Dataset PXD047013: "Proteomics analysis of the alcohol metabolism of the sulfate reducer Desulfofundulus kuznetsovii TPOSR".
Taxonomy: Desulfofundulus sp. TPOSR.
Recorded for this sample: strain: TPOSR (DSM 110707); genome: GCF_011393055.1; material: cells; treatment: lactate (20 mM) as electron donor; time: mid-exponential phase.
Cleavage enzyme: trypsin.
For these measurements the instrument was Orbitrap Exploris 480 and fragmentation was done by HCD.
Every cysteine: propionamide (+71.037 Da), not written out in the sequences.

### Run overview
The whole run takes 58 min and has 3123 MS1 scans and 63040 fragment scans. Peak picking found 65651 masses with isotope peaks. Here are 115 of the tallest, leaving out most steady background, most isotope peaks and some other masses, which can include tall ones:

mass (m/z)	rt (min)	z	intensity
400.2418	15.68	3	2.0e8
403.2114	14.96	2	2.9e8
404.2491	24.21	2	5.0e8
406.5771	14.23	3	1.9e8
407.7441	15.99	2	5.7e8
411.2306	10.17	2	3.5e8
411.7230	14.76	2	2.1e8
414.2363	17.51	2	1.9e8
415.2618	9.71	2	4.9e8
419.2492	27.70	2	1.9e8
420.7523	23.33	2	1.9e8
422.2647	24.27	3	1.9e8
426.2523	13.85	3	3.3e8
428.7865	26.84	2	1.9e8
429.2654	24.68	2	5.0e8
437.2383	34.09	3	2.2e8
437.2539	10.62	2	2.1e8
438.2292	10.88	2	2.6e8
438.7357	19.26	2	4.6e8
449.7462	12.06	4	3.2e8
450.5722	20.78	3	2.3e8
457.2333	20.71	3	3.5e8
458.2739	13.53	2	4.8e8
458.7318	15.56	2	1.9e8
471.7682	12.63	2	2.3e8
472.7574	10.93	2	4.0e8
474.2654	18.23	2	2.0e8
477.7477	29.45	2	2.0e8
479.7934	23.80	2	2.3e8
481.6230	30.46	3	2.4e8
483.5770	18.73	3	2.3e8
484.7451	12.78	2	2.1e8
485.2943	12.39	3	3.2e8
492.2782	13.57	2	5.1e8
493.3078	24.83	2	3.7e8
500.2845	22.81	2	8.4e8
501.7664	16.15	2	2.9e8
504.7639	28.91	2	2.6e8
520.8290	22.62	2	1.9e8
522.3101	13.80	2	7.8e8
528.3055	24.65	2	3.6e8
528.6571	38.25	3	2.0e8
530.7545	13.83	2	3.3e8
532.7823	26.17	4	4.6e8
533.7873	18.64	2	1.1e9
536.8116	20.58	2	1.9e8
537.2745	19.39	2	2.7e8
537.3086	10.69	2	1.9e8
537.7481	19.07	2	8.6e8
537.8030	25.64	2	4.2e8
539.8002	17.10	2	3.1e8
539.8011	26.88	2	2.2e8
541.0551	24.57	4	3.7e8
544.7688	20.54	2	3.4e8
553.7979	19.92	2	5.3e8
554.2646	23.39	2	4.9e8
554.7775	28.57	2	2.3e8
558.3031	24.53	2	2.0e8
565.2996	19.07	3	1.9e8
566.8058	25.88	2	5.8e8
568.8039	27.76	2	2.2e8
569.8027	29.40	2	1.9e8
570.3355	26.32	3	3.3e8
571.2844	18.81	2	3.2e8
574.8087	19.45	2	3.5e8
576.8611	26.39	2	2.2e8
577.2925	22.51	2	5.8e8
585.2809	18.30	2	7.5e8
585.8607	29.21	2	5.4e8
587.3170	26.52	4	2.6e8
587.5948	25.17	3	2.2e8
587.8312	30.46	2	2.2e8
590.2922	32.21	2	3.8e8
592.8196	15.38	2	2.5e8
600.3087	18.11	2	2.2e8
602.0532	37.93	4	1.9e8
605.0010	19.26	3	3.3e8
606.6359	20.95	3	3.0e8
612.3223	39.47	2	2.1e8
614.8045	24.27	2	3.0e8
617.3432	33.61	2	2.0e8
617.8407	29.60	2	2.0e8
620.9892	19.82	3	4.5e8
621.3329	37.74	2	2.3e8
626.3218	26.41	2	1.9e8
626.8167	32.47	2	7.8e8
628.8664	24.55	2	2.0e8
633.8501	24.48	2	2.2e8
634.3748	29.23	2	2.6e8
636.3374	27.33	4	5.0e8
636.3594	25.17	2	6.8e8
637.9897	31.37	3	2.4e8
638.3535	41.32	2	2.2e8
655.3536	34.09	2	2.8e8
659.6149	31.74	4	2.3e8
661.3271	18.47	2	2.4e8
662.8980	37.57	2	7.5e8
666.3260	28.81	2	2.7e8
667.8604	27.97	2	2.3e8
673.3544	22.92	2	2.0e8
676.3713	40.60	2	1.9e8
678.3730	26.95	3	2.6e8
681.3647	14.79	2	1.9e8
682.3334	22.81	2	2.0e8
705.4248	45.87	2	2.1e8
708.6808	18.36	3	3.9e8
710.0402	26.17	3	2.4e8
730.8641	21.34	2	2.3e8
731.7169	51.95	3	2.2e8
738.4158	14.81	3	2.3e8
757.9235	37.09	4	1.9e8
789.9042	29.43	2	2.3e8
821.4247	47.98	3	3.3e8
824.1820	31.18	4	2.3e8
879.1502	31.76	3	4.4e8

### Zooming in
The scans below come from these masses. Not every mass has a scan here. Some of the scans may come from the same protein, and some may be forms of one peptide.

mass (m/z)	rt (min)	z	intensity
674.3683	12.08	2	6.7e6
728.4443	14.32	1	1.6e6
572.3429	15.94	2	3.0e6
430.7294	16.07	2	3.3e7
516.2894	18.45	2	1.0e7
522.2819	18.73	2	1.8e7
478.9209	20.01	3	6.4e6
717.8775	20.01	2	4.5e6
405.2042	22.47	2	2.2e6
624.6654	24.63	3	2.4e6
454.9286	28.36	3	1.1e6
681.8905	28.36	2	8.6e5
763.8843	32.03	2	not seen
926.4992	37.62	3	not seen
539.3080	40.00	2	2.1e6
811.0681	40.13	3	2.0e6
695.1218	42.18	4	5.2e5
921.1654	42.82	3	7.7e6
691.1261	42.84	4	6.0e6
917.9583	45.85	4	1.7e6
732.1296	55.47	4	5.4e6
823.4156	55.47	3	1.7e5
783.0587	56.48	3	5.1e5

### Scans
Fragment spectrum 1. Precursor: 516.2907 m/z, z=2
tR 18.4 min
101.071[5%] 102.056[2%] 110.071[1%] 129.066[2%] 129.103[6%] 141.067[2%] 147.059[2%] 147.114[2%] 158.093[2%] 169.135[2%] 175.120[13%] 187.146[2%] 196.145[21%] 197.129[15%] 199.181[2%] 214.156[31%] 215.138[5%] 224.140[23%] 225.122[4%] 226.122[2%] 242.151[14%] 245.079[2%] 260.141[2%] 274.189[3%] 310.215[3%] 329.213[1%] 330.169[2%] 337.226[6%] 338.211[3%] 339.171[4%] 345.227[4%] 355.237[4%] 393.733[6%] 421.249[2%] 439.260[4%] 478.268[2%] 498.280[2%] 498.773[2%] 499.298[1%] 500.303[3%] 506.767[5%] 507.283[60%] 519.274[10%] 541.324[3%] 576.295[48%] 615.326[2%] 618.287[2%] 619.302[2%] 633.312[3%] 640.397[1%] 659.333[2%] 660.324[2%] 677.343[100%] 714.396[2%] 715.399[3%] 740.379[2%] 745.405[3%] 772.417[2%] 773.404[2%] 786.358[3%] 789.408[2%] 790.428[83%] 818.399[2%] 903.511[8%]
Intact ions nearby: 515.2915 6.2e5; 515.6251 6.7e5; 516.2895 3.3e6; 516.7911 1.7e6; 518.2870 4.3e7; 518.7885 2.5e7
Best candidate: QLITGCAVR
Probability: 99%
Protein: Putative regulatory protein, FmdB family (SAMN02745219_02271, A0A1M6ICF4, Desulfofundulus thermosubterraneus)
Interpreted peaks: {"175.120": "y1", "274.189": "y2", "345.227": "y3", "519.274": "y4", "260.141": "y4 2+", "576.295": "y5", "677.343": "y6", "339.171": "y6 2+", "790.428": "y7", "903.511": "y8", "242.151": "b2", "355.237": "b3", "158.093": "y1-NH3", "659.333": "y6-H2O", "330.169": "y6-H2O 2+", "772.417": "y7-H2O", "773.404": "y7-NH3", "224.140": "b2-H2O", "225.122": "b2-NH3", "337.226": "b3-H2O", "338.211": "b3-NH3", "439.260": "b4-NH3", "740.379": "b7-H2O", "101.071": "a1", "214.156": "a2", "507.283": "p-H2O 2+", "187.146": "int. IT-CO", "197.129": "int. IT-H2O", "215.138": "int. IT"}

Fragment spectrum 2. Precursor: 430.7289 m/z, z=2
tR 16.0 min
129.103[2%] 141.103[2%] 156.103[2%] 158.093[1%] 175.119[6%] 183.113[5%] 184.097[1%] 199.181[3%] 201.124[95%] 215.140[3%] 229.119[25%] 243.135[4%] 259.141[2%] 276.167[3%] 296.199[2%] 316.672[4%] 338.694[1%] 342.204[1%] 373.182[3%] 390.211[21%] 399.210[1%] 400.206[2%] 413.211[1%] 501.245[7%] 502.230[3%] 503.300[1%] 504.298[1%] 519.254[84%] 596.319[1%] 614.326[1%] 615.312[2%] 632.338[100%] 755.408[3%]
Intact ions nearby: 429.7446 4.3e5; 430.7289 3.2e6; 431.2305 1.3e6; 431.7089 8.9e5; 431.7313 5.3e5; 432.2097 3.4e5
Best candidate: DLIENTR
Probability: 90%
Protein: Fructose-1,6-bisphosphate aldolase/phosphatase (fbp, A0A1M6EZI1, Desulfofundulus thermosubterraneus)
Interpreted peaks: {"175.119": "y1", "276.167": "y2", "390.211": "y3", "519.254": "y4", "632.338": "y5", "316.672": "y5 2+", "229.119": "b2", "342.204": "b3", "158.093": "y1-NH3", "259.141": "y2-NH3", "373.182": "y3-NH3", "501.245": "y4-H2O", "502.230": "y4-NH3", "614.326": "y5-H2O", "615.312": "y5-NH3", "201.124": "a2", "215.140": "int. IE-CO", "243.135": "int. IE"}

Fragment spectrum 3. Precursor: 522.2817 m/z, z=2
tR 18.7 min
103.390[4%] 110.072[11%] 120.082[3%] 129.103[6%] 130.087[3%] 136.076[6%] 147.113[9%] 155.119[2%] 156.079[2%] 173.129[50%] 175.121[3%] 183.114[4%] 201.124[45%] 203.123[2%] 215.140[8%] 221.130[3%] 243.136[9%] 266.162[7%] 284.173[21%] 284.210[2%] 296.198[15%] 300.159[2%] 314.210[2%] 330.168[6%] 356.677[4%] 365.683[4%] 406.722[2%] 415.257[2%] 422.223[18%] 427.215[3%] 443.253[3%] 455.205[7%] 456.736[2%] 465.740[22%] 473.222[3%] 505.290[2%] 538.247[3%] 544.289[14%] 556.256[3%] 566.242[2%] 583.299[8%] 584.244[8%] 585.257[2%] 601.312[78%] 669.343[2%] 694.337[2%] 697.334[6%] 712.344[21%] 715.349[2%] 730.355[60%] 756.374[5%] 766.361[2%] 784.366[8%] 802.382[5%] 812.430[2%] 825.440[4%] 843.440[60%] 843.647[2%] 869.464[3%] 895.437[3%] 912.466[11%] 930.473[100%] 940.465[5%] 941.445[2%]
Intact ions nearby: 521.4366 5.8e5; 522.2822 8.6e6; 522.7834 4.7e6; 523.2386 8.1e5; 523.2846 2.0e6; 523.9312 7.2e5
Best candidate: ISLEGPYHK
Probability: 99%
Protein: Ribonucleoside-triphosphate reductase class III catalytic subunit (SAMN02745219_00654, A0A1M6CET6, Desulfofundulus thermosubterraneus)
Interpreted peaks: {"147.113": "y1", "284.173": "y2", "544.289": "y4", "601.312": "y5", "730.355": "y6", "365.683": "y6 2+", "843.440": "y7", "422.223": "y7 2+", "930.473": "y8", "465.740": "y8 2+", "201.124": "b2", "314.210": "b3", "443.253": "b4", "129.103": "y1-H2O", "130.087": "y1-NH3", "266.162": "y2-H2O", "712.344": "y6-H2O", "356.677": "y6-H2O 2+", "912.466": "y8-H2O", "456.736": "y8-H2O 2+", "183.114": "b2-H2O", "296.198": "b3-H2O", "173.129": "a2", "415.257": "a4", "215.140": "int. LE-CO", "243.136": "int. LE", "300.159": "int. LEG", "330.168": "int. SLE", "455.205": "int. GPYH", "110.072": "imm. H", "136.076": "imm. Y"}

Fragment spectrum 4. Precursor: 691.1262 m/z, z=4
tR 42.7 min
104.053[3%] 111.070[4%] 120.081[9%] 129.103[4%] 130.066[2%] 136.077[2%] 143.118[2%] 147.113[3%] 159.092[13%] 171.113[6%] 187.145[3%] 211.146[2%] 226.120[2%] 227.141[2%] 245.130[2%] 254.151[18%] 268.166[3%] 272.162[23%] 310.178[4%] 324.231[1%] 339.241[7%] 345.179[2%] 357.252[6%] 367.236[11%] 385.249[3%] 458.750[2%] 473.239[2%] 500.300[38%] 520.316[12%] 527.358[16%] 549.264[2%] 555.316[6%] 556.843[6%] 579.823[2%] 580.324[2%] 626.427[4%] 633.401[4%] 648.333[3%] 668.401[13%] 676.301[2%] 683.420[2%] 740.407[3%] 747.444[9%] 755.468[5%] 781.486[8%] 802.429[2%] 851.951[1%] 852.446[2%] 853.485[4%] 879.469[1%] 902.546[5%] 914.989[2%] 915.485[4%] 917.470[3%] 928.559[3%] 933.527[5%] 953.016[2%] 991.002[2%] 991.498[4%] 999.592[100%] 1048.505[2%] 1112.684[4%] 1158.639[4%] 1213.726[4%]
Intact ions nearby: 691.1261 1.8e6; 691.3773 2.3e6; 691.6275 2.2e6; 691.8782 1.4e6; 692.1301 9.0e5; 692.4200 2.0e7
Best candidate: KSEPIIIFMADKTEPGAWNLPLYK
Probability: 99%
Protein: Fructose-1,6-bisphosphate aldolase/phosphatase (fbp, A0A1M6EZI1, Desulfofundulus thermosubterraneus)
Interpreted peaks: {"147.113": "y1", "310.178": "y2", "520.316": "y4", "633.401": "y5", "747.444": "y6", "933.527": "y7", "1158.639": "y10", "579.823": "y10 2+", "851.951": "y15 2+", "917.470": "y16 2+", "991.002": "y17 2+", "345.179": "b3", "555.316": "b5", "668.401": "b6", "781.486": "b7", "928.559": "b8", "802.429": "b14 2+", "879.469": "b16 2+", "914.989": "b17 2+", "129.103": "y1-H2O", "458.750": "y7-NH3 2+", "226.120": "int. PGA", "324.231": "int. PII", "104.053": "imm. M", "120.081": "imm. F", "136.077": "imm. Y", "159.092": "imm. W", "580.324": "y10 2+ M+1", "852.446": "y15 2+ M+1", "915.485": "b17 2+ M+1", "991.498": "y17 2+ M+1"}

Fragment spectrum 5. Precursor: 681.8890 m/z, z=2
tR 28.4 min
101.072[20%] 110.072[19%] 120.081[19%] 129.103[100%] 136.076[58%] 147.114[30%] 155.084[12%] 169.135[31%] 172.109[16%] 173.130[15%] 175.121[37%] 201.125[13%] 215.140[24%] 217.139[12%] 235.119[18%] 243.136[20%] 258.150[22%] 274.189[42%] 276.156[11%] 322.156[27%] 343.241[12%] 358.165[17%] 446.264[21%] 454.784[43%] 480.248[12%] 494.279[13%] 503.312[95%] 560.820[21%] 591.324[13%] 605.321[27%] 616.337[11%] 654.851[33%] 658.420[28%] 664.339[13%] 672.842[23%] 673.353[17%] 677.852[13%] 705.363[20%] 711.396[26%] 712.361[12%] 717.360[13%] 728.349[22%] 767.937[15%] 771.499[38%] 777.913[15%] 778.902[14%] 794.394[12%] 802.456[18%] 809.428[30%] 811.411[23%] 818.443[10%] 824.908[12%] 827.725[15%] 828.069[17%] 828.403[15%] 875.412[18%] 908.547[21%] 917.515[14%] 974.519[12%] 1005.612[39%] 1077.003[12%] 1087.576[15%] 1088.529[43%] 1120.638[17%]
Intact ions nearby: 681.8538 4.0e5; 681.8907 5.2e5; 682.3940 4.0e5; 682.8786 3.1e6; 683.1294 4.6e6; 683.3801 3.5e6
Best candidate: LEDPHLLVGLEK
Probability: 99%
Protein: Selenide, water dikinase (selD, A0A1M6A934, Desulfofundulus thermosubterraneus)
Interpreted peaks: {"147.114": "y1", "276.156": "y2", "446.264": "y4", "658.420": "y6", "771.499": "y7", "908.547": "y8", "454.784": "y8 2+", "1005.612": "y9", "503.312": "y9 2+", "1120.638": "y10", "560.820": "y10 2+", "243.136": "b2", "358.165": "b3", "705.363": "b6", "818.443": "b7", "917.515": "b8", "974.519": "b9", "129.103": "y1-H2O", "258.150": "y2-H2O", "616.337": "y11-H2O 2+", "215.140": "a2", "110.072": "imm. H"}

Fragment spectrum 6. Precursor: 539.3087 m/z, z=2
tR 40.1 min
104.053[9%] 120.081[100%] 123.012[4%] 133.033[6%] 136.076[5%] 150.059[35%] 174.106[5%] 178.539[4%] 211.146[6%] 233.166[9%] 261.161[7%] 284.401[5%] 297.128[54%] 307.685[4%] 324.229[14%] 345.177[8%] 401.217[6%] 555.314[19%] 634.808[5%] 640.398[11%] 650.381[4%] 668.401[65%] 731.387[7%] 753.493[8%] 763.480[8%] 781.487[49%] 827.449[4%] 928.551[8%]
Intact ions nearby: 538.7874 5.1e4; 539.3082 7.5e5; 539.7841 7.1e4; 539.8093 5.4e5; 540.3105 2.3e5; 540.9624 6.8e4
Relative to scan 4, this peptide measures about 1683.87 Da lighter. The peaks in common include scan 4's b3, b5, b6, b7 and b8.
Best candidate: KSEPIIIFM
Probability: 99%
Protein: Fructose-1,6-bisphosphate aldolase/phosphatase (fbp, A0A1M6EZI1, Desulfofundulus thermosubterraneus)
Interpreted peaks: {"150.059": "y1", "297.128": "y2", "345.177": "b3", "555.314": "b5", "668.401": "b6", "781.487": "b7", "928.551": "b8", "763.480": "b7-H2O", "753.493": "a7", "211.146": "int. PI", "233.166": "int. IF-CO", "261.161": "int. IF", "324.229": "int. PII", "104.053": "imm. M", "120.081": "imm. F"}

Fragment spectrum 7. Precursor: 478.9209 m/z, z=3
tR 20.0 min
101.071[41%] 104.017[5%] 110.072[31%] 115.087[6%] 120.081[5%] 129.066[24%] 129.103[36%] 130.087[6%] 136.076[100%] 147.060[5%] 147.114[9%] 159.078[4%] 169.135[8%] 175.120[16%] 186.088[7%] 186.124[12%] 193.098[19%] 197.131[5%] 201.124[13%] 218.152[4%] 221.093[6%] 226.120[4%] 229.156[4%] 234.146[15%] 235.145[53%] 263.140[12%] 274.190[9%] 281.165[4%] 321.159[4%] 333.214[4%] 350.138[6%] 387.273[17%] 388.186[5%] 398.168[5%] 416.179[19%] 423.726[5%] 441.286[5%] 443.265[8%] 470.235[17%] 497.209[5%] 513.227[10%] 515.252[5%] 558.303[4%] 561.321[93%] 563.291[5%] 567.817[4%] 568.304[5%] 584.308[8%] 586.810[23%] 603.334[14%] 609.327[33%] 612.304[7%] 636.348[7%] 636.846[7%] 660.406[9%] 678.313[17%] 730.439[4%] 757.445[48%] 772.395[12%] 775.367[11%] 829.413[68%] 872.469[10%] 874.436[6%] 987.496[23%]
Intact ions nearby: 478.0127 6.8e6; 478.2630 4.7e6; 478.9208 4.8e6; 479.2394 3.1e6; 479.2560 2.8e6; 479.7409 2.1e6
Best candidate: YVGKDDPVCIVR
Probability: 99%
Protein: Fructose-1,6-bisphosphate aldolase/phosphatase (fbp, A0A1M6EZI1, Desulfofundulus thermosubterraneus)
Interpreted peaks: {"175.120": "y1", "274.190": "y2", "387.273": "y3", "561.321": "y4", "281.165": "y4 2+", "757.445": "y6", "872.469": "y7", "987.496": "y8", "558.303": "y9 2+", "586.810": "y10 2+", "636.348": "y11 2+", "263.140": "b2", "563.291": "b5", "678.313": "b6", "775.367": "b7", "388.186": "b7 2+", "874.436": "b8", "235.145": "a2", "169.135": "int. PV-CO", "186.124": "int. GK", "197.131": "int. PV", "416.179": "int. GKDD", "136.076": "imm. Y", "636.846": "y11 2+ M+1"}

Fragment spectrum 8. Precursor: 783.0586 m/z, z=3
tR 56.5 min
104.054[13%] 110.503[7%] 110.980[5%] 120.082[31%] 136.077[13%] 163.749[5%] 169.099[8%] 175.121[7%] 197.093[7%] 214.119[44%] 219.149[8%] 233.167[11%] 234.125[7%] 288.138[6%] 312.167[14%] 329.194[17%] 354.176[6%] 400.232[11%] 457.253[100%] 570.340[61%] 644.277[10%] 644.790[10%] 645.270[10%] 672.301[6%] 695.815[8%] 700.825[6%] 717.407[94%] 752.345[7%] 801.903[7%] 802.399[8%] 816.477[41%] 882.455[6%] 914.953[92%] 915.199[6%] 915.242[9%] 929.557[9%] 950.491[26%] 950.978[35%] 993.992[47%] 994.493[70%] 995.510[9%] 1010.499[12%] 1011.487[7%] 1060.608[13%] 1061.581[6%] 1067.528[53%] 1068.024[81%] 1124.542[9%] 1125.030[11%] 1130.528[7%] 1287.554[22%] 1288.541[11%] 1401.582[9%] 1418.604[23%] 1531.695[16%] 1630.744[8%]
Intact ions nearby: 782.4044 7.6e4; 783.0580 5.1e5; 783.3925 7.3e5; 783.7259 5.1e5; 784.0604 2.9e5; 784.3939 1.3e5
Best candidate: VNFSAPEEIYDMLVFIGAPGR plus a sodium ion in place of a proton (+21.982 Da), site not determined
Probability: 90%
Protein: Fructose-1,6-bisphosphate aldolase/phosphatase (fbp, A0A1M6EZI1, Desulfofundulus thermosubterraneus)
Interpreted peaks: {"175.121": "y1", "329.194": "y3", "400.232": "y4", "457.253": "y5", "570.340": "y6", "717.407": "y7", "816.477": "y8", "929.557": "y9", "1060.608": "y10", "801.903": "y14 2+", "914.953": "y16 2+", "993.992": "y18 2+", "1067.528": "y19 2+", "1124.542": "y20 2+", "214.119": "b2", "1287.554": "b11", "1418.604": "b12", "1531.695": "b13", "1630.744": "b14", "312.167": "y3-NH3", "197.093": "b2-NH3", "1401.582": "b12-NH3", "169.099": "int. AP", "104.054": "imm. M", "120.082": "imm. F", "136.077": "imm. Y", "802.399": "y14 2+ M+1", "994.493": "y18 2+ M+1", "1068.024": "y19 2+ M+1"}

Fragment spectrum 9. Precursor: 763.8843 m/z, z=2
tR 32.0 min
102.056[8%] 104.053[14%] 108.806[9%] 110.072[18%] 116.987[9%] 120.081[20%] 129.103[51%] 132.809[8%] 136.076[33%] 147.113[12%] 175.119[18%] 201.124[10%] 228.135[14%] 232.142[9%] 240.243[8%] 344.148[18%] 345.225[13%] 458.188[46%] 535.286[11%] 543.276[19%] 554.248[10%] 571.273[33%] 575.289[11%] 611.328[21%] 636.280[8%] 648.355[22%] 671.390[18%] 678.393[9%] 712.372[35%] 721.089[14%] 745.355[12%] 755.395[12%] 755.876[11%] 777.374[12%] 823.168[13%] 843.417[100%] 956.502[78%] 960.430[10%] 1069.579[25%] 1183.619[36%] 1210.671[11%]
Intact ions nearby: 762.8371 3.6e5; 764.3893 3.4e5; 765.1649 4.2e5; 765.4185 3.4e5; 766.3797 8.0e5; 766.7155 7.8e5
Best candidate: DDINLIMTHELGR
Probability: 90%
Protein: Fructose-1,6-bisphosphate aldolase/phosphatase (fbp, A0A1M6EZI1, Desulfofundulus thermosubterraneus)
Interpreted peaks: {"175.119": "y1", "232.142": "y2", "345.225": "y3", "611.328": "y5", "712.372": "y6", "843.417": "y7", "956.502": "y8", "1069.579": "y9", "535.286": "y9 2+", "1183.619": "y10", "344.148": "b3", "458.188": "b4", "571.273": "b5", "554.248": "b5-NH3", "543.276": "a5", "228.135": "int. IN", "102.056": "imm. E", "104.053": "imm. M", "110.072": "imm. H"}

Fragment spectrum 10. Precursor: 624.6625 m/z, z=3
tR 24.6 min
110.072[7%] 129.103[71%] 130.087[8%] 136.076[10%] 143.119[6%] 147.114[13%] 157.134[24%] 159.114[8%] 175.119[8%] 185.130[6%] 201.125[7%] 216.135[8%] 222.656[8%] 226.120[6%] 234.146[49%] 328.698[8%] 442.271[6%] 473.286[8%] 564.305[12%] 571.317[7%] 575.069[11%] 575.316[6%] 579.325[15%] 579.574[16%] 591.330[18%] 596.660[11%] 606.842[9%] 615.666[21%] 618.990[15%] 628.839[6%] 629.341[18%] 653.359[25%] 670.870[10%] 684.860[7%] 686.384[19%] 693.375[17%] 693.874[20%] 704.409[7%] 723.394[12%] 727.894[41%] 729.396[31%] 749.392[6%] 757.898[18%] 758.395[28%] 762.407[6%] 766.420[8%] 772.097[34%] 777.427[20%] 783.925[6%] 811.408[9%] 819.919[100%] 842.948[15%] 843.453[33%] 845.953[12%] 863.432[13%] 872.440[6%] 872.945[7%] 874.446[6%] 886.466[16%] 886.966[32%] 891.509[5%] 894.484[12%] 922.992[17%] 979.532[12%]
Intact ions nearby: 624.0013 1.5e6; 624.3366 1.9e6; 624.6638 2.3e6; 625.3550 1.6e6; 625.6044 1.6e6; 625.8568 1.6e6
Best candidate: RITGYLSTVDRFNDSK
Probability: 90%
Protein: Ribonucleoside-triphosphate reductase class III catalytic subunit (SAMN02745219_00654, A0A1M6CET6, Desulfofundulus thermosubterraneus)
Interpreted peaks: {"147.114": "y1", "234.146": "y2", "591.330": "b5", "704.409": "b6", "762.407": "b13 2+", "819.919": "b14 2+", "863.432": "b15 2+", "129.103": "y1-H2O", "130.087": "y1-NH3", "216.135": "y2-H2O", "811.408": "b14-NH3 2+", "618.990": "p-NH3 3+", "136.076": "imm. Y"}

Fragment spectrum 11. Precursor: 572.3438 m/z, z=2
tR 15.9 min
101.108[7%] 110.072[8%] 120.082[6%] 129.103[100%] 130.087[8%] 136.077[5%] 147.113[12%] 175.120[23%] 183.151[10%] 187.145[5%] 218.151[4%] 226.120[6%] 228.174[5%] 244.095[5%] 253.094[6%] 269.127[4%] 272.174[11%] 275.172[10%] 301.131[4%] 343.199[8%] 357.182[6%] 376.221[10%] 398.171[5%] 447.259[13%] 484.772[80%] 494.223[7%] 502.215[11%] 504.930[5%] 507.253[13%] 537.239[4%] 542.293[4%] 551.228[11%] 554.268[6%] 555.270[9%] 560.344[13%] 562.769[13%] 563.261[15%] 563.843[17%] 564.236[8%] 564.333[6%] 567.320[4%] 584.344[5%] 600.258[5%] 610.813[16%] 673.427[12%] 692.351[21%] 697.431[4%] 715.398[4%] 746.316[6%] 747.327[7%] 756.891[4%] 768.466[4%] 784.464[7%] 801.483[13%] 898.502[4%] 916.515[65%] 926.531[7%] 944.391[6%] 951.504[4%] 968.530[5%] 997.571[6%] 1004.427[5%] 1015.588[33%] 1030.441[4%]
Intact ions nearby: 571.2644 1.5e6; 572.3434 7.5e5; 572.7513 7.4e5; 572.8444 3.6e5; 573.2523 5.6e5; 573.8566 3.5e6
Best candidate: KVDQLLATGAK
Probability: 99%
Protein: Fe-S oxidoreductase (SAMN02745219_00968, A0A1M6DM28, Desulfofundulus thermosubterraneus)
Interpreted peaks: {"147.113": "y1", "218.151": "y2", "275.172": "y3", "376.221": "y4", "447.259": "y5", "560.344": "y6", "673.427": "y7", "801.483": "y8", "916.515": "y9", "1015.588": "y10", "228.174": "b2", "343.199": "b3", "584.344": "b5", "697.431": "b6", "768.466": "b7", "926.531": "b9", "997.571": "b10", "129.103": "y1-H2O", "130.087": "y1-NH3", "784.464": "y8-NH3", "898.502": "y9-H2O", "567.320": "b5-NH3", "101.108": "a1"}

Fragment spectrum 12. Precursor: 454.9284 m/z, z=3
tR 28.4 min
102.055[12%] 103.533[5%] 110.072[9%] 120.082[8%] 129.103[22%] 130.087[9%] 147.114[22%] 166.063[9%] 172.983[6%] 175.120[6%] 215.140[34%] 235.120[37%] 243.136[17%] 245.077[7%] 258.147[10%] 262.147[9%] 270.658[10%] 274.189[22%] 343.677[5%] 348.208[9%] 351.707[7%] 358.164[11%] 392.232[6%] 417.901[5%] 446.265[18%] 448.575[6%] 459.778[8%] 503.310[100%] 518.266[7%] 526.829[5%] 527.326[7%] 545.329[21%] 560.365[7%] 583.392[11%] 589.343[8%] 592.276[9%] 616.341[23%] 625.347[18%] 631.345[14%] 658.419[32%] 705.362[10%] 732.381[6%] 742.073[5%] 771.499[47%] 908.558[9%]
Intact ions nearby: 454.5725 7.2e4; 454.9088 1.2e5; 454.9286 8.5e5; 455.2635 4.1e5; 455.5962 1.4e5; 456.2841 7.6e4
Same neutral mass as scan 5, at another charge and at about the same time. Shared peaks include scan 5's b3, b6, y1, y4, y6, y7, y8 and y9 2+.
Best candidate: LEDPHLLVGLEK
Probability: 99%
Protein: Selenide, water dikinase (selD, A0A1M6A934, Desulfofundulus thermosubterraneus)
Interpreted peaks: {"147.114": "y1", "446.265": "y4", "545.329": "y5", "658.419": "y6", "771.499": "y7", "908.558": "y8", "503.310": "y9 2+", "625.347": "y11 2+", "243.136": "b2", "358.164": "b3", "592.276": "b5", "705.362": "b6", "129.103": "y1-H2O", "130.087": "y1-NH3", "258.147": "y2-H2O", "527.326": "y5-H2O", "616.341": "y11-H2O 2+", "215.140": "a2", "235.120": "int. PH", "245.077": "int. ED", "348.208": "int. PHL", "102.055": "imm. E", "110.072": "imm. H"}

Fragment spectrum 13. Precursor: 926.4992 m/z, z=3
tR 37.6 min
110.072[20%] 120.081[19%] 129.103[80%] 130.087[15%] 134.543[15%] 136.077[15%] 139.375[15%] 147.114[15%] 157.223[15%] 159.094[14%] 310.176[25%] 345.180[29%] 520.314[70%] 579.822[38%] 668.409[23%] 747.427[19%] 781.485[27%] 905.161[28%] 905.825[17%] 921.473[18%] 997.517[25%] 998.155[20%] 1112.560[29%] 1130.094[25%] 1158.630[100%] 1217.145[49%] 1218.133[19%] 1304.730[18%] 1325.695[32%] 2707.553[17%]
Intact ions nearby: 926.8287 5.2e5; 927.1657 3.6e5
Relative to scan 4, the neutral mass is about 16.00 Da heavier. Recurring here: that scan's b6, b7, y1, y2, y4, y6, y10 and y10 2+.
Best candidate: KSEPIIIFM[Oxidation]ADKTEPGAWNLPLYK
Probability: 90%
Protein: Fructose-1,6-bisphosphate aldolase/phosphatase (fbp, A0A1M6EZI1, Desulfofundulus thermosubterraneus)
Interpreted peaks: {"147.114": "y1", "310.176": "y2", "520.314": "y4", "747.427": "y6", "1158.630": "y10", "579.822": "y10 2+", "1217.145": "y21 2+", "345.180": "b3", "668.409": "b6", "781.485": "b7", "129.103": "y1-H2O", "130.087": "y1-NH3", "905.161": "p-CH4SO 3+", "120.081": "imm. F", "136.077": "imm. Y", "159.094": "imm. W"}

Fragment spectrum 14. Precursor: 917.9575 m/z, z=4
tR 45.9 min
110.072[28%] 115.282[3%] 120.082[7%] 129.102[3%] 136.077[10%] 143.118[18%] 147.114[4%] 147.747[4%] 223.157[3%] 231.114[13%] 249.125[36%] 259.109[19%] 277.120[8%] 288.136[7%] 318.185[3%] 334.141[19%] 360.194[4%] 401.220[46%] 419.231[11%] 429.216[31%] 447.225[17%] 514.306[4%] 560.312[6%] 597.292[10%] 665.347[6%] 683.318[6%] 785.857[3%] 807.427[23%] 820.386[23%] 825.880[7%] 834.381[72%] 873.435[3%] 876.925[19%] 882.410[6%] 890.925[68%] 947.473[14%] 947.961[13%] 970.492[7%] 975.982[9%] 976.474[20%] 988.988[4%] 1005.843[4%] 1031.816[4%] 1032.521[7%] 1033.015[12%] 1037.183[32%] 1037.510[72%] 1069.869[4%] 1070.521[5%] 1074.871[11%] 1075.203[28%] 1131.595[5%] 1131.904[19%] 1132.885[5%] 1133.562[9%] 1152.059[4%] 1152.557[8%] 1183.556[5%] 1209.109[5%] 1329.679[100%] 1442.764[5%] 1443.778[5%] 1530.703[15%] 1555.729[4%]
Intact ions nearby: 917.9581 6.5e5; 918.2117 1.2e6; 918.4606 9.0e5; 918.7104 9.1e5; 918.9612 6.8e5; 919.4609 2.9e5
Best candidate: EFGIIPGVTDREYYTNSFHIPVYYPISSFEK
Probability: 90%
Protein: Ribonucleoside-triphosphate reductase class III catalytic subunit (SAMN02745219_00654, A0A1M6CET6, Desulfofundulus thermosubterraneus)
Interpreted peaks: {"147.114": "y1", "597.292": "y5", "807.427": "y7", "970.492": "y8", "1133.562": "y9", "1329.679": "y11", "665.347": "y11 2+", "1442.764": "y12", "1037.183": "y26 3+", "1074.871": "y27 3+", "277.120": "b2", "334.141": "b3", "447.225": "b4", "560.312": "b5", "1131.904": "b29 3+", "129.102": "y1-H2O", "259.109": "b2-H2O", "429.216": "b4-H2O", "249.125": "a2", "419.231": "a4", "318.185": "int. FGI", "360.194": "int. PVY", "110.072": "imm. H", "120.082": "imm. F", "136.077": "imm. Y", "1037.510": "y26 3+ M+1", "1075.203": "y27 3+ M+1", "1443.778": "y12 M+1"}

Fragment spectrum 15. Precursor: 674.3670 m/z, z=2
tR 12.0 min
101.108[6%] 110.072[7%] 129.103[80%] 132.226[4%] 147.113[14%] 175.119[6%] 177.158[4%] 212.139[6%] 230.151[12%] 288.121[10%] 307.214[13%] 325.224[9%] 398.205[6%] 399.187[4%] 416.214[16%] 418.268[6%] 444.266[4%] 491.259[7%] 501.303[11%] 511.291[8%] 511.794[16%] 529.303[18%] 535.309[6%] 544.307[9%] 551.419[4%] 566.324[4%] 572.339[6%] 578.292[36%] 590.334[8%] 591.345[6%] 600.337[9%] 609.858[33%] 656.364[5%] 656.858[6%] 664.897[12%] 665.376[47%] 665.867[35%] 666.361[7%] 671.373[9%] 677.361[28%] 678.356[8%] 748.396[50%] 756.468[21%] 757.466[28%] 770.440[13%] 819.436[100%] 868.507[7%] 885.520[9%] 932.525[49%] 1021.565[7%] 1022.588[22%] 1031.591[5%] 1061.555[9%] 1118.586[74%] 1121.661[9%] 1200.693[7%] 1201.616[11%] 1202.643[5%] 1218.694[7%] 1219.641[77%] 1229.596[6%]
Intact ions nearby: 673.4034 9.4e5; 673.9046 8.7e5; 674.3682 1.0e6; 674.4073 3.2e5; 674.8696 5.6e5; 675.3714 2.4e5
Best candidate: KTGEIAAVSSTQR
Probability: 99%
Protein: Fructose-1,6-bisphosphate aldolase/phosphatase (fbp, A0A1M6EZI1, Desulfofundulus thermosubterraneus)
Interpreted peaks: {"175.119": "y1", "491.259": "y4", "578.292": "y5", "677.361": "y6", "748.396": "y7", "819.436": "y8", "932.525": "y9", "1061.555": "y10", "1118.586": "y11", "1219.641": "y12", "230.151": "b2", "416.214": "b4", "529.303": "b5", "600.337": "b6", "671.373": "b7", "770.440": "b8", "1201.616": "y12-H2O", "212.139": "b2-H2O", "398.205": "b4-H2O", "399.187": "b4-NH3", "511.291": "b5-H2O", "101.108": "a1", "501.303": "a5", "572.339": "a6", "288.121": "int. TGE"}

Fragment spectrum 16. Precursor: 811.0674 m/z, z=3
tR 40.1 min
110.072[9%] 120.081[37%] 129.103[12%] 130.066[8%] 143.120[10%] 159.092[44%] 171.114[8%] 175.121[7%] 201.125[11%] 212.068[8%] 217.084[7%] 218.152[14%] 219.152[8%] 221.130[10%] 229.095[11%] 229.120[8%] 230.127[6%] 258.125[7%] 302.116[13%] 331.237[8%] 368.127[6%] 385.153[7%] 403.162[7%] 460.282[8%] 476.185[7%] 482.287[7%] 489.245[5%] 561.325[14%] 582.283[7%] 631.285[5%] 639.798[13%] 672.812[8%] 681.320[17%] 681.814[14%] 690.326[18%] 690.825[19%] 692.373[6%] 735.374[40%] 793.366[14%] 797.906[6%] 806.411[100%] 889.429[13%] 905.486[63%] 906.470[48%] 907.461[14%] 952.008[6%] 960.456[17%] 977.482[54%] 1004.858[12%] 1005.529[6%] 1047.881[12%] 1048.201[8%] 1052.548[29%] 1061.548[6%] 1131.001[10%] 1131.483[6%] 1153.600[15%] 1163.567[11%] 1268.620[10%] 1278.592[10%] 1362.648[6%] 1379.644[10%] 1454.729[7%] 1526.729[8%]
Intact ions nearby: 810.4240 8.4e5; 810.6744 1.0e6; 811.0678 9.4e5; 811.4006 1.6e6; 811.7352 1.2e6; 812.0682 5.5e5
Best candidate: NNGEIHQLAWDTFVACTEIAK
Probability: 99%
Protein: Fructose-1,6-bisphosphate aldolase/phosphatase (fbp, A0A1M6EZI1, Desulfofundulus thermosubterraneus)
Interpreted peaks: {"218.152": "y2", "331.237": "y3", "460.282": "y4", "561.325": "y5", "735.374": "y6", "806.411": "y7", "905.486": "y8", "1052.548": "y9", "1153.600": "y10", "1268.620": "y11", "1454.729": "y12", "229.095": "b2", "793.366": "b7", "977.482": "b9", "489.245": "b9 2+", "1163.567": "b10", "582.283": "b10 2+", "1278.592": "b11", "639.798": "b11 2+", "1379.644": "b12", "690.326": "b12 2+", "1526.729": "b13", "129.103": "y1-H2O", "201.125": "y2-NH3", "212.068": "b2-NH3", "889.429": "b8-NH3", "960.456": "b9-NH3", "631.285": "b11-NH3 2+", "681.320": "b12-H2O 2+", "681.814": "b12-NH3 2+", "258.125": "a3", "143.120": "int. VA-CO", "171.114": "int. VA", "217.084": "int. DT", "302.116": "int. WD", "385.153": "int. WDT-H2O", "403.162": "int. WDT", "476.185": "int. ACTE", "110.072": "imm. H", "120.081": "imm. F", "159.092": "imm. W", "690.825": "b12 2+ M+1"}

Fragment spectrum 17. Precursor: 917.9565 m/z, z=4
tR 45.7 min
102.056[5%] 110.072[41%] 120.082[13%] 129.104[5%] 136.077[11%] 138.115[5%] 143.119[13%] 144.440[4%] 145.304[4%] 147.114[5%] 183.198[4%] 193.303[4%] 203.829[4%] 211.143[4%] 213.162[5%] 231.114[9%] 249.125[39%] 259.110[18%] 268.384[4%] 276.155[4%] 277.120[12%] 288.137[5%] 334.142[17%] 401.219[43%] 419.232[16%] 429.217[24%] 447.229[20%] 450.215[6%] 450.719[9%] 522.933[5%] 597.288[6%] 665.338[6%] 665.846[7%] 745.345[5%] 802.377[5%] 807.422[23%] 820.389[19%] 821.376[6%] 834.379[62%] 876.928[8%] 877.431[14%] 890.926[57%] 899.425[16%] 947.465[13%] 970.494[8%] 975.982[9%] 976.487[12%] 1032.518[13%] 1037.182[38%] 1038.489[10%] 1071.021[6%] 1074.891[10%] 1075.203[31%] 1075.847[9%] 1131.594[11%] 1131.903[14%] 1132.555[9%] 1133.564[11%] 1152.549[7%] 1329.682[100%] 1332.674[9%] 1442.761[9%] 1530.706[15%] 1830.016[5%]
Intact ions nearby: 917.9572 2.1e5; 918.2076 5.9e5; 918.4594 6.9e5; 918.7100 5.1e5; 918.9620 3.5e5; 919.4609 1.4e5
The same precursor as scan 14 and at about the same time. Recurring here: that scan's y7, y8, y9, y11, y11 2+, y12, y26 3+ and y27 3+.
Best candidate: EFGIIPGVTDREYYTNSFHIPVYYPISSFEK
Probability: 90%
Protein: Ribonucleoside-triphosphate reductase class III catalytic subunit (SAMN02745219_00654, A0A1M6CET6, Desulfofundulus thermosubterraneus)
Interpreted peaks: {"147.114": "y1", "276.155": "y2", "597.288": "y5", "807.422": "y7", "970.494": "y8", "1133.564": "y9", "1329.682": "y11", "665.338": "y11 2+", "1442.761": "y12", "1037.182": "y26 3+", "1074.891": "y27 3+", "1131.594": "y29 3+", "277.120": "b2", "334.142": "b3", "447.229": "b4", "1131.903": "b29 3+", "129.104": "y1-H2O", "259.110": "b2-H2O", "429.217": "b4-H2O", "102.056": "a1", "249.125": "a2", "419.232": "a4", "110.072": "imm. H", "120.082": "imm. F", "136.077": "imm. Y", "665.846": "y11 2+ M+1"}

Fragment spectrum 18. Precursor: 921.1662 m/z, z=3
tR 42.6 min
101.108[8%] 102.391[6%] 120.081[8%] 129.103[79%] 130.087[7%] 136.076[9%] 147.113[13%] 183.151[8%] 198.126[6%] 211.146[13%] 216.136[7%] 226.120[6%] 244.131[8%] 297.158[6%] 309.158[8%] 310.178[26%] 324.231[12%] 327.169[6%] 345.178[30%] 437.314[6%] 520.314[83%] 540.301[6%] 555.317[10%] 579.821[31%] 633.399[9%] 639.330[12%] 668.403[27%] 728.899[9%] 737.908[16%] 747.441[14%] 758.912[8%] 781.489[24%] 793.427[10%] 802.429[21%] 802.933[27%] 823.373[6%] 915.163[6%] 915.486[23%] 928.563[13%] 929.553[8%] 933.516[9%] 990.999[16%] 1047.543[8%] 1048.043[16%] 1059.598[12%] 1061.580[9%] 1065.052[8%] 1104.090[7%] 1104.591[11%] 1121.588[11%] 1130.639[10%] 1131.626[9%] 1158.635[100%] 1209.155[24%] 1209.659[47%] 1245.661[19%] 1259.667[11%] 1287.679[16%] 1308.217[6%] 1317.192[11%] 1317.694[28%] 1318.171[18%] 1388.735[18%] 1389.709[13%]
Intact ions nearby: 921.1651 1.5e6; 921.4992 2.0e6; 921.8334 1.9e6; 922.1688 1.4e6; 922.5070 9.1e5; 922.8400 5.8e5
The same neutral mass as scan 4, in a different charge state and at about the same time. Shared peaks include scan 4's y2, y4, y5, y6, y7, y10, y10 2+ and y17 2+.
Best candidate: KSEPIIIFMADKTEPGAWNLPLYK
Probability: 99%
Protein: Fructose-1,6-bisphosphate aldolase/phosphatase (fbp, A0A1M6EZI1, Desulfofundulus thermosubterraneus)
Interpreted peaks: {"147.113": "y1", "310.178": "y2", "520.314": "y4", "633.399": "y5", "747.441": "y6", "933.516": "y7", "1061.580": "y9", "1158.635": "y10", "579.821": "y10 2+", "1287.679": "y11", "1388.735": "y12", "758.912": "y13 2+", "990.999": "y17 2+", "1047.543": "y18 2+", "1104.090": "y19 2+", "1209.155": "y21 2+", "1317.192": "y23 2+", "216.136": "b2", "345.178": "b3", "555.317": "b5", "668.403": "b6", "781.489": "b7", "928.563": "b8", "1059.598": "b9", "1130.639": "b10", "1245.661": "b11", "737.908": "b13 2+", "802.429": "b14 2+", "1065.052": "b19 2+", "1121.588": "b20 2+", "129.103": "y1-H2O", "130.087": "y1-NH3", "198.126": "b2-H2O", "327.169": "b3-H2O", "728.899": "b13-H2O 2+", "793.427": "b14-H2O 2+", "101.108": "a1", "915.163": "p-H2O 3+", "915.486": "p-NH3 3+", "183.151": "int. PI-CO", "211.146": "int. PI", "226.120": "int. PGA", "244.131": "int. DK", "324.231": "int. PII", "437.314": "int. PIII", "639.330": "int. PGAWNL", "120.081": "imm. F", "136.076": "imm. Y", "802.933": "b14 2+ M+1", "1048.043": "y18 2+ M+1", "1104.591": "y19 2+ M+1", "1209.659": "y21 2+ M+1", "1317.694": "y23 2+ M+1"}

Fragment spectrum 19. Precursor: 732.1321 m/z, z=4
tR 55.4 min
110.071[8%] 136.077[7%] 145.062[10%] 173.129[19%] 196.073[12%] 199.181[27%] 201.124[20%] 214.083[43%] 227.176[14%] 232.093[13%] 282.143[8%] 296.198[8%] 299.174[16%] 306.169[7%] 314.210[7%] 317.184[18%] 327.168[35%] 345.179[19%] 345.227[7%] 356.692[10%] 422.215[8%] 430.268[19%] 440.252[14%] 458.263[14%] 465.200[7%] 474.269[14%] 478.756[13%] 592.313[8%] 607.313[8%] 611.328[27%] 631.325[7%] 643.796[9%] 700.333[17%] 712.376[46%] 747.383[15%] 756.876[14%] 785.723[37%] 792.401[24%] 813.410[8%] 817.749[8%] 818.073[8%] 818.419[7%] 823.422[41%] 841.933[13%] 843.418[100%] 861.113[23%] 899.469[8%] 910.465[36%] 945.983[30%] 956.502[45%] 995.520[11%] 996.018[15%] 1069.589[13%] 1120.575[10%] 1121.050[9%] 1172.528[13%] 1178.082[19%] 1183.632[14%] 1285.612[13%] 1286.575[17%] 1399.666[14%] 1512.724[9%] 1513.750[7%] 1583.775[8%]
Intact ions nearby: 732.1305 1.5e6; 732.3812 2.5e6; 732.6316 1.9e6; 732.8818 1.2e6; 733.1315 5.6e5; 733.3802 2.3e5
Compared with scan 9, the neutral mass is about 1398.75 Da heavier. Recurring here: scan 9's y3, y5, y6, y7, y8, y9 and y10.
Best candidate: GSSLLIDSYVAHVGDDINLIMTHELGR
Probability: 99%
Protein: Fructose-1,6-bisphosphate aldolase/phosphatase (fbp, A0A1M6EZI1, Desulfofundulus thermosubterraneus)
Interpreted peaks: {"345.227": "y3", "474.269": "y4", "611.328": "y5", "306.169": "y5 2+", "712.376": "y6", "356.692": "y6 2+", "843.418": "y7", "422.215": "y7 2+", "956.502": "y8", "478.756": "y8 2+", "1069.589": "y9", "1183.632": "y10", "592.313": "y10 2+", "792.401": "y14 2+", "841.933": "y15 2+", "910.465": "y16 2+", "607.313": "y16 3+", "945.983": "y17 2+", "995.520": "y18 2+", "1120.575": "y20 2+", "747.383": "y20 3+", "1178.082": "y21 2+", "785.723": "y21 3+", "823.422": "y22 3+", "861.113": "y23 3+", "145.062": "b2", "232.093": "b3", "345.179": "b4", "458.263": "b5", "214.083": "b3-H2O", "327.168": "b4-H2O", "440.252": "b5-H2O", "317.184": "a4", "430.268": "a5", "173.129": "int. SL-CO", "199.181": "int. LL-CO", "201.124": "int. SL", "227.176": "int. LL", "296.198": "int. SLL-H2O", "314.210": "int. SLL", "465.200": "int. DSYV", "110.071": "imm. H", "136.077": "imm. Y", "996.018": "y18 2+ M+1"}

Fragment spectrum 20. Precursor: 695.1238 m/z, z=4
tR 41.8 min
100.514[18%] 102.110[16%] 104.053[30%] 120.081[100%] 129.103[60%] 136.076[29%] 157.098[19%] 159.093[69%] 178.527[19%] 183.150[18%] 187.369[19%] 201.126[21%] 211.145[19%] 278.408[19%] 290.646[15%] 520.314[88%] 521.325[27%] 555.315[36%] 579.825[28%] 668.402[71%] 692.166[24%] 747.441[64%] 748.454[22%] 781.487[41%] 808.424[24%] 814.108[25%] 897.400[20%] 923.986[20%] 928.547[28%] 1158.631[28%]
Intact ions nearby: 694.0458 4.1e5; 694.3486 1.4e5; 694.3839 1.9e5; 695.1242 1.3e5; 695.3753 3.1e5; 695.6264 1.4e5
The same neutral mass as scan 13, at another charge, but 4 min later. Shared peaks include that scan's b6, b7, y4, y6, y10 and y10 2+.
Best candidate: KSEPIIIFM[Oxidation]ADKTEPGAWNLPLYK
Probability: 90%
Protein: Fructose-1,6-bisphosphate aldolase/phosphatase (fbp, A0A1M6EZI1, Desulfofundulus thermosubterraneus)
Interpreted peaks: {"520.314": "y4", "747.441": "y6", "1158.631": "y10", "579.825": "y10 2+", "555.315": "b5", "668.402": "b6", "781.487": "b7", "928.547": "b8", "129.103": "y1-H2O", "183.150": "int. PI-CO", "211.145": "int. PI", "104.053": "imm. M", "120.081": "imm. F", "136.076": "imm. Y", "159.093": "imm. W"}

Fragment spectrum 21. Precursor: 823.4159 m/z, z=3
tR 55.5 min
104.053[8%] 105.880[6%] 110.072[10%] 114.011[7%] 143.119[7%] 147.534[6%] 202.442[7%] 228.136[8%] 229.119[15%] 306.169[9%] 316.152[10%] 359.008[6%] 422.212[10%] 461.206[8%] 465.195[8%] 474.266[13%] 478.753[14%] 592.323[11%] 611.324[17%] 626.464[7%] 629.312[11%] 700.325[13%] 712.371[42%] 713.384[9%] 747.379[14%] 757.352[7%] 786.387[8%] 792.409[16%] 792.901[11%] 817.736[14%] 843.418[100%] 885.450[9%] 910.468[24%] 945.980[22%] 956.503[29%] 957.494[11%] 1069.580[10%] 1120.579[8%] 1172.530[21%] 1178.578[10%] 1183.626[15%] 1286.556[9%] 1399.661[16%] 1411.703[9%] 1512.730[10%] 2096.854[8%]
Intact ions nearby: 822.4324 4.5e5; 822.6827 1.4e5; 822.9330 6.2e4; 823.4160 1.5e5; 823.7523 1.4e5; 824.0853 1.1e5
Compared with scan 19, this peptide measures about 457.27 Da lighter. The two peak together, so the shorter may have broken off the longer in the ion source. Recurring here: that scan's y9, y10, y10 2+, y14 2+, y16 2+, y17 2+, y20 2+ and y20 3+.
Best candidate: IDSYVAHVGDDINLIMTHELGR
Probability: 99%
Protein: Fructose-1,6-bisphosphate aldolase/phosphatase (fbp, A0A1M6EZI1, Desulfofundulus thermosubterraneus)
Interpreted peaks: {"474.266": "y4", "611.324": "y5", "306.169": "y5 2+", "712.371": "y6", "843.418": "y7", "422.212": "y7 2+", "956.503": "y8", "478.753": "y8 2+", "1069.580": "y9", "1183.626": "y10", "592.323": "y10 2+", "792.409": "y14 2+", "910.468": "y16 2+", "945.980": "y17 2+", "1120.579": "y20 2+", "747.379": "y20 3+", "229.119": "b2", "316.152": "b3", "786.387": "b7", "885.450": "b8", "1172.530": "b11", "1399.661": "b13", "700.325": "b13 2+", "1512.730": "b14", "461.206": "b4-H2O", "817.736": "p-NH3 3+", "228.136": "int. IN", "104.053": "imm. M", "110.072": "imm. H"}

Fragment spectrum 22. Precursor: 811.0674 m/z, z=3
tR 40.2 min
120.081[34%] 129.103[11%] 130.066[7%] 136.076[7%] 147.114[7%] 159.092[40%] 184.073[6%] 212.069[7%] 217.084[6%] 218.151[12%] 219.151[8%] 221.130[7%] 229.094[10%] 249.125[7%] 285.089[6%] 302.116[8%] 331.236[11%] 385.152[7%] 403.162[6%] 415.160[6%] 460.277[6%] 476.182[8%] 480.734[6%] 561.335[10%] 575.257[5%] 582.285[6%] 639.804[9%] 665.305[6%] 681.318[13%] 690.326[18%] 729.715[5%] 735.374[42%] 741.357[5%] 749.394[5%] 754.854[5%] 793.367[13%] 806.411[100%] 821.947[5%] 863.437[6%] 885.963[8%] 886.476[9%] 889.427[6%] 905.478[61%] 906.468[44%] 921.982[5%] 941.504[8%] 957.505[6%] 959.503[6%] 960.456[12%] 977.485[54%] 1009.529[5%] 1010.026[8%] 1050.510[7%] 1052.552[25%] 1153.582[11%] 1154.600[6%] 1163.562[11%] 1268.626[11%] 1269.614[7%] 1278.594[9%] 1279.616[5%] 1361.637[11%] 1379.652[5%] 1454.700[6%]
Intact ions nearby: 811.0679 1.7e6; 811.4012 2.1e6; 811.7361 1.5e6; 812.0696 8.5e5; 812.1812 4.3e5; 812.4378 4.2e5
The same precursor as scan 16 and at about the same time. Recurring here: that scan's y4, y5, y6, y7, y8, y9, y11 and y12.
Best candidate: NNGEIHQLAWDTFVACTEIAK
Probability: 99%
Protein: Fructose-1,6-bisphosphate aldolase/phosphatase (fbp, A0A1M6EZI1, Desulfofundulus thermosubterraneus)
Interpreted peaks: {"147.114": "y1", "218.151": "y2", "331.236": "y3", "460.277": "y4", "561.335": "y5", "735.374": "y6", "806.411": "y7", "905.478": "y8", "1052.552": "y9", "1268.626": "y11", "1454.700": "y12", "229.094": "b2", "415.160": "b4", "665.305": "b6", "793.367": "b7", "977.485": "b9", "1163.562": "b10", "582.285": "b10 2+", "1278.594": "b11", "639.804": "b11 2+", "1379.652": "b12", "690.326": "b12 2+", "129.103": "y1-H2O", "212.069": "b2-NH3", "889.427": "b8-NH3", "960.456": "b9-NH3", "480.734": "b9-NH3 2+", "1361.637": "b12-H2O", "681.318": "b12-H2O 2+", "754.854": "b13-H2O 2+", "217.084": "int. DT", "221.130": "int. TF-CO", "249.125": "int. TF", "302.116": "int. WD", "385.152": "int. WDT-H2O", "403.162": "int. WDT", "476.182": "int. ACTE", "120.081": "imm. F", "159.092": "imm. W"}

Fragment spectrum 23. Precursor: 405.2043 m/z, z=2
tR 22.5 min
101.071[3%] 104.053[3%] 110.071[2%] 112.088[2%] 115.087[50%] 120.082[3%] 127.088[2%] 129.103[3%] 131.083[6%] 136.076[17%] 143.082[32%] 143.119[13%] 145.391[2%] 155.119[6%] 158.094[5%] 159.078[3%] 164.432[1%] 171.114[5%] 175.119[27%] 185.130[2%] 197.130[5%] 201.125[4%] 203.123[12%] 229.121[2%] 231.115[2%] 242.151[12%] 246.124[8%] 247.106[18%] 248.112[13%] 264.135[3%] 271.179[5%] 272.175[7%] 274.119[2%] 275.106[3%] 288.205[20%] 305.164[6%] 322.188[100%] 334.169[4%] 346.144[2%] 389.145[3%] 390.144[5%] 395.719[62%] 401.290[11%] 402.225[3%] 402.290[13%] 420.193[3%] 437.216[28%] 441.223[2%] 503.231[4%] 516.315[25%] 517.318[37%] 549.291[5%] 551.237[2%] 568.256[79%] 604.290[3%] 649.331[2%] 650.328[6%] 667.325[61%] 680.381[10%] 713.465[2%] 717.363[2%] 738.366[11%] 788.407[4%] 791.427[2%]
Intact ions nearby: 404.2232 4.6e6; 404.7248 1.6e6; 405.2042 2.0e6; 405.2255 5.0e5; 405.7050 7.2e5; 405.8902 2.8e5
Best candidate: AAVMDFR
Probability: 99%
Protein: Fe-S oxidoreductase (SAMN02745219_00968, A0A1M6DM28, Desulfofundulus thermosubterraneus)
Interpreted peaks: {"175.119": "y1", "322.188": "y2", "437.216": "y3", "568.256": "y4", "667.325": "y5", "334.169": "y5 2+", "738.366": "y6", "143.082": "b2", "242.151": "b3", "158.094": "y1-NH3", "305.164": "y2-NH3", "420.193": "y3-NH3", "115.087": "a2", "143.119": "int. AV-CO", "171.114": "int. AV", "203.123": "int. VM-CO", "231.115": "int. VM", "346.144": "int. VMD", "104.053": "imm. M", "112.088": "imm. R-NH3", "120.082": "imm. F"}

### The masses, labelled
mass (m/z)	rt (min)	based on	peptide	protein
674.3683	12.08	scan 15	KTGEIAAVSSTQR	fbp
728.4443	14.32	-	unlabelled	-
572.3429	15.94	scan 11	KVDQLLATGAK	Fe-S oxidoreductase (A0A1M6DM28)
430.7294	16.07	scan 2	DLIENTR	fbp
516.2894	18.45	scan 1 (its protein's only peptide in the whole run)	QLITGCAVR	Putative regulatory protein, FmdB family (A0A1M6ICF4) (rests on one peptide)
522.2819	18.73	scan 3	ISLEGPYHK	Ribonucleoside-triphosphate reductase class III catalytic subunit (A0A1M6CET6)
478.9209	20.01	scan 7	YVGKDDPVCIVR	fbp
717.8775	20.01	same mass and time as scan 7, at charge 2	YVGKDDPVCIVR	fbp
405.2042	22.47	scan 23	AAVMDFR	Fe-S oxidoreductase (A0A1M6DM28)
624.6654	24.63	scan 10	RITGYLSTVDRFNDSK	Ribonucleoside-triphosphate reductase class III catalytic subunit (A0A1M6CET6)
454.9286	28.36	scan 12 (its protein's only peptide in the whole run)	LEDPHLLVGLEK	selD (rests on one peptide)
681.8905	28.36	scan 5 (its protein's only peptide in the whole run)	LEDPHLLVGLEK	selD (rests on one peptide)
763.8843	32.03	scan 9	DDINLIMTHELGR	fbp
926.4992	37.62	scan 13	KSEPIIIFM[Oxidation]ADKTEPGAWNLPLYK	fbp
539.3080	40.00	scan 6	KSEPIIIFM	fbp
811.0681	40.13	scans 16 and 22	NNGEIHQLAWDTFVACTEIAK	fbp
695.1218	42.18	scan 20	KSEPIIIFM[Oxidation]ADKTEPGAWNLPLYK	fbp
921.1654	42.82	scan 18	KSEPIIIFMADKTEPGAWNLPLYK	fbp
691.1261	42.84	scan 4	KSEPIIIFMADKTEPGAWNLPLYK	fbp
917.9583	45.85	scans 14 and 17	EFGIIPGVTDREYYTNSFHIPVYYPISSFEK	Ribonucleoside-triphosphate reductase class III catalytic subunit (A0A1M6CET6)
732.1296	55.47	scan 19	GSSLLIDSYVAHVGDDINLIMTHELGR	fbp
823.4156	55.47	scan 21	IDSYVAHVGDDINLIMTHELGR	fbp
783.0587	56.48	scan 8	VNFSAPEEIYDMLVFIGAPGR with a sodium ion in place of a proton (+21.982 Da); the site is not settled	fbp

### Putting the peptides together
- Scans 2, 4, 6, 7, 8, 9, 13, 15, 16, 18, 19, 20, 21 and 22: 10 peptides of Fructose-1,6-bisphosphate aldolase/phosphatase (fbp, A0A1M6EZI1, Desulfofundulus thermosubterraneus). These scans cover residues 37-84, 120-143, 170-197, 207-219 and 227-238 of its 364 residues.
- Scans 3, 10, 14 and 17: 3 peptides of Ribonucleoside-triphosphate reductase class III catalytic subunit (SAMN02745219_00654, A0A1M6CET6, Desulfofundulus thermosubterraneus). These scans cover residues 531-570 and 644-659 of its 672 residues.
- Scans 11 and 23: 2 peptides of Fe-S oxidoreductase (SAMN02745219_00968, A0A1M6DM28, Desulfofundulus thermosubterraneus). These scans cover residues 310-316 and 351-361 of its 407 residues.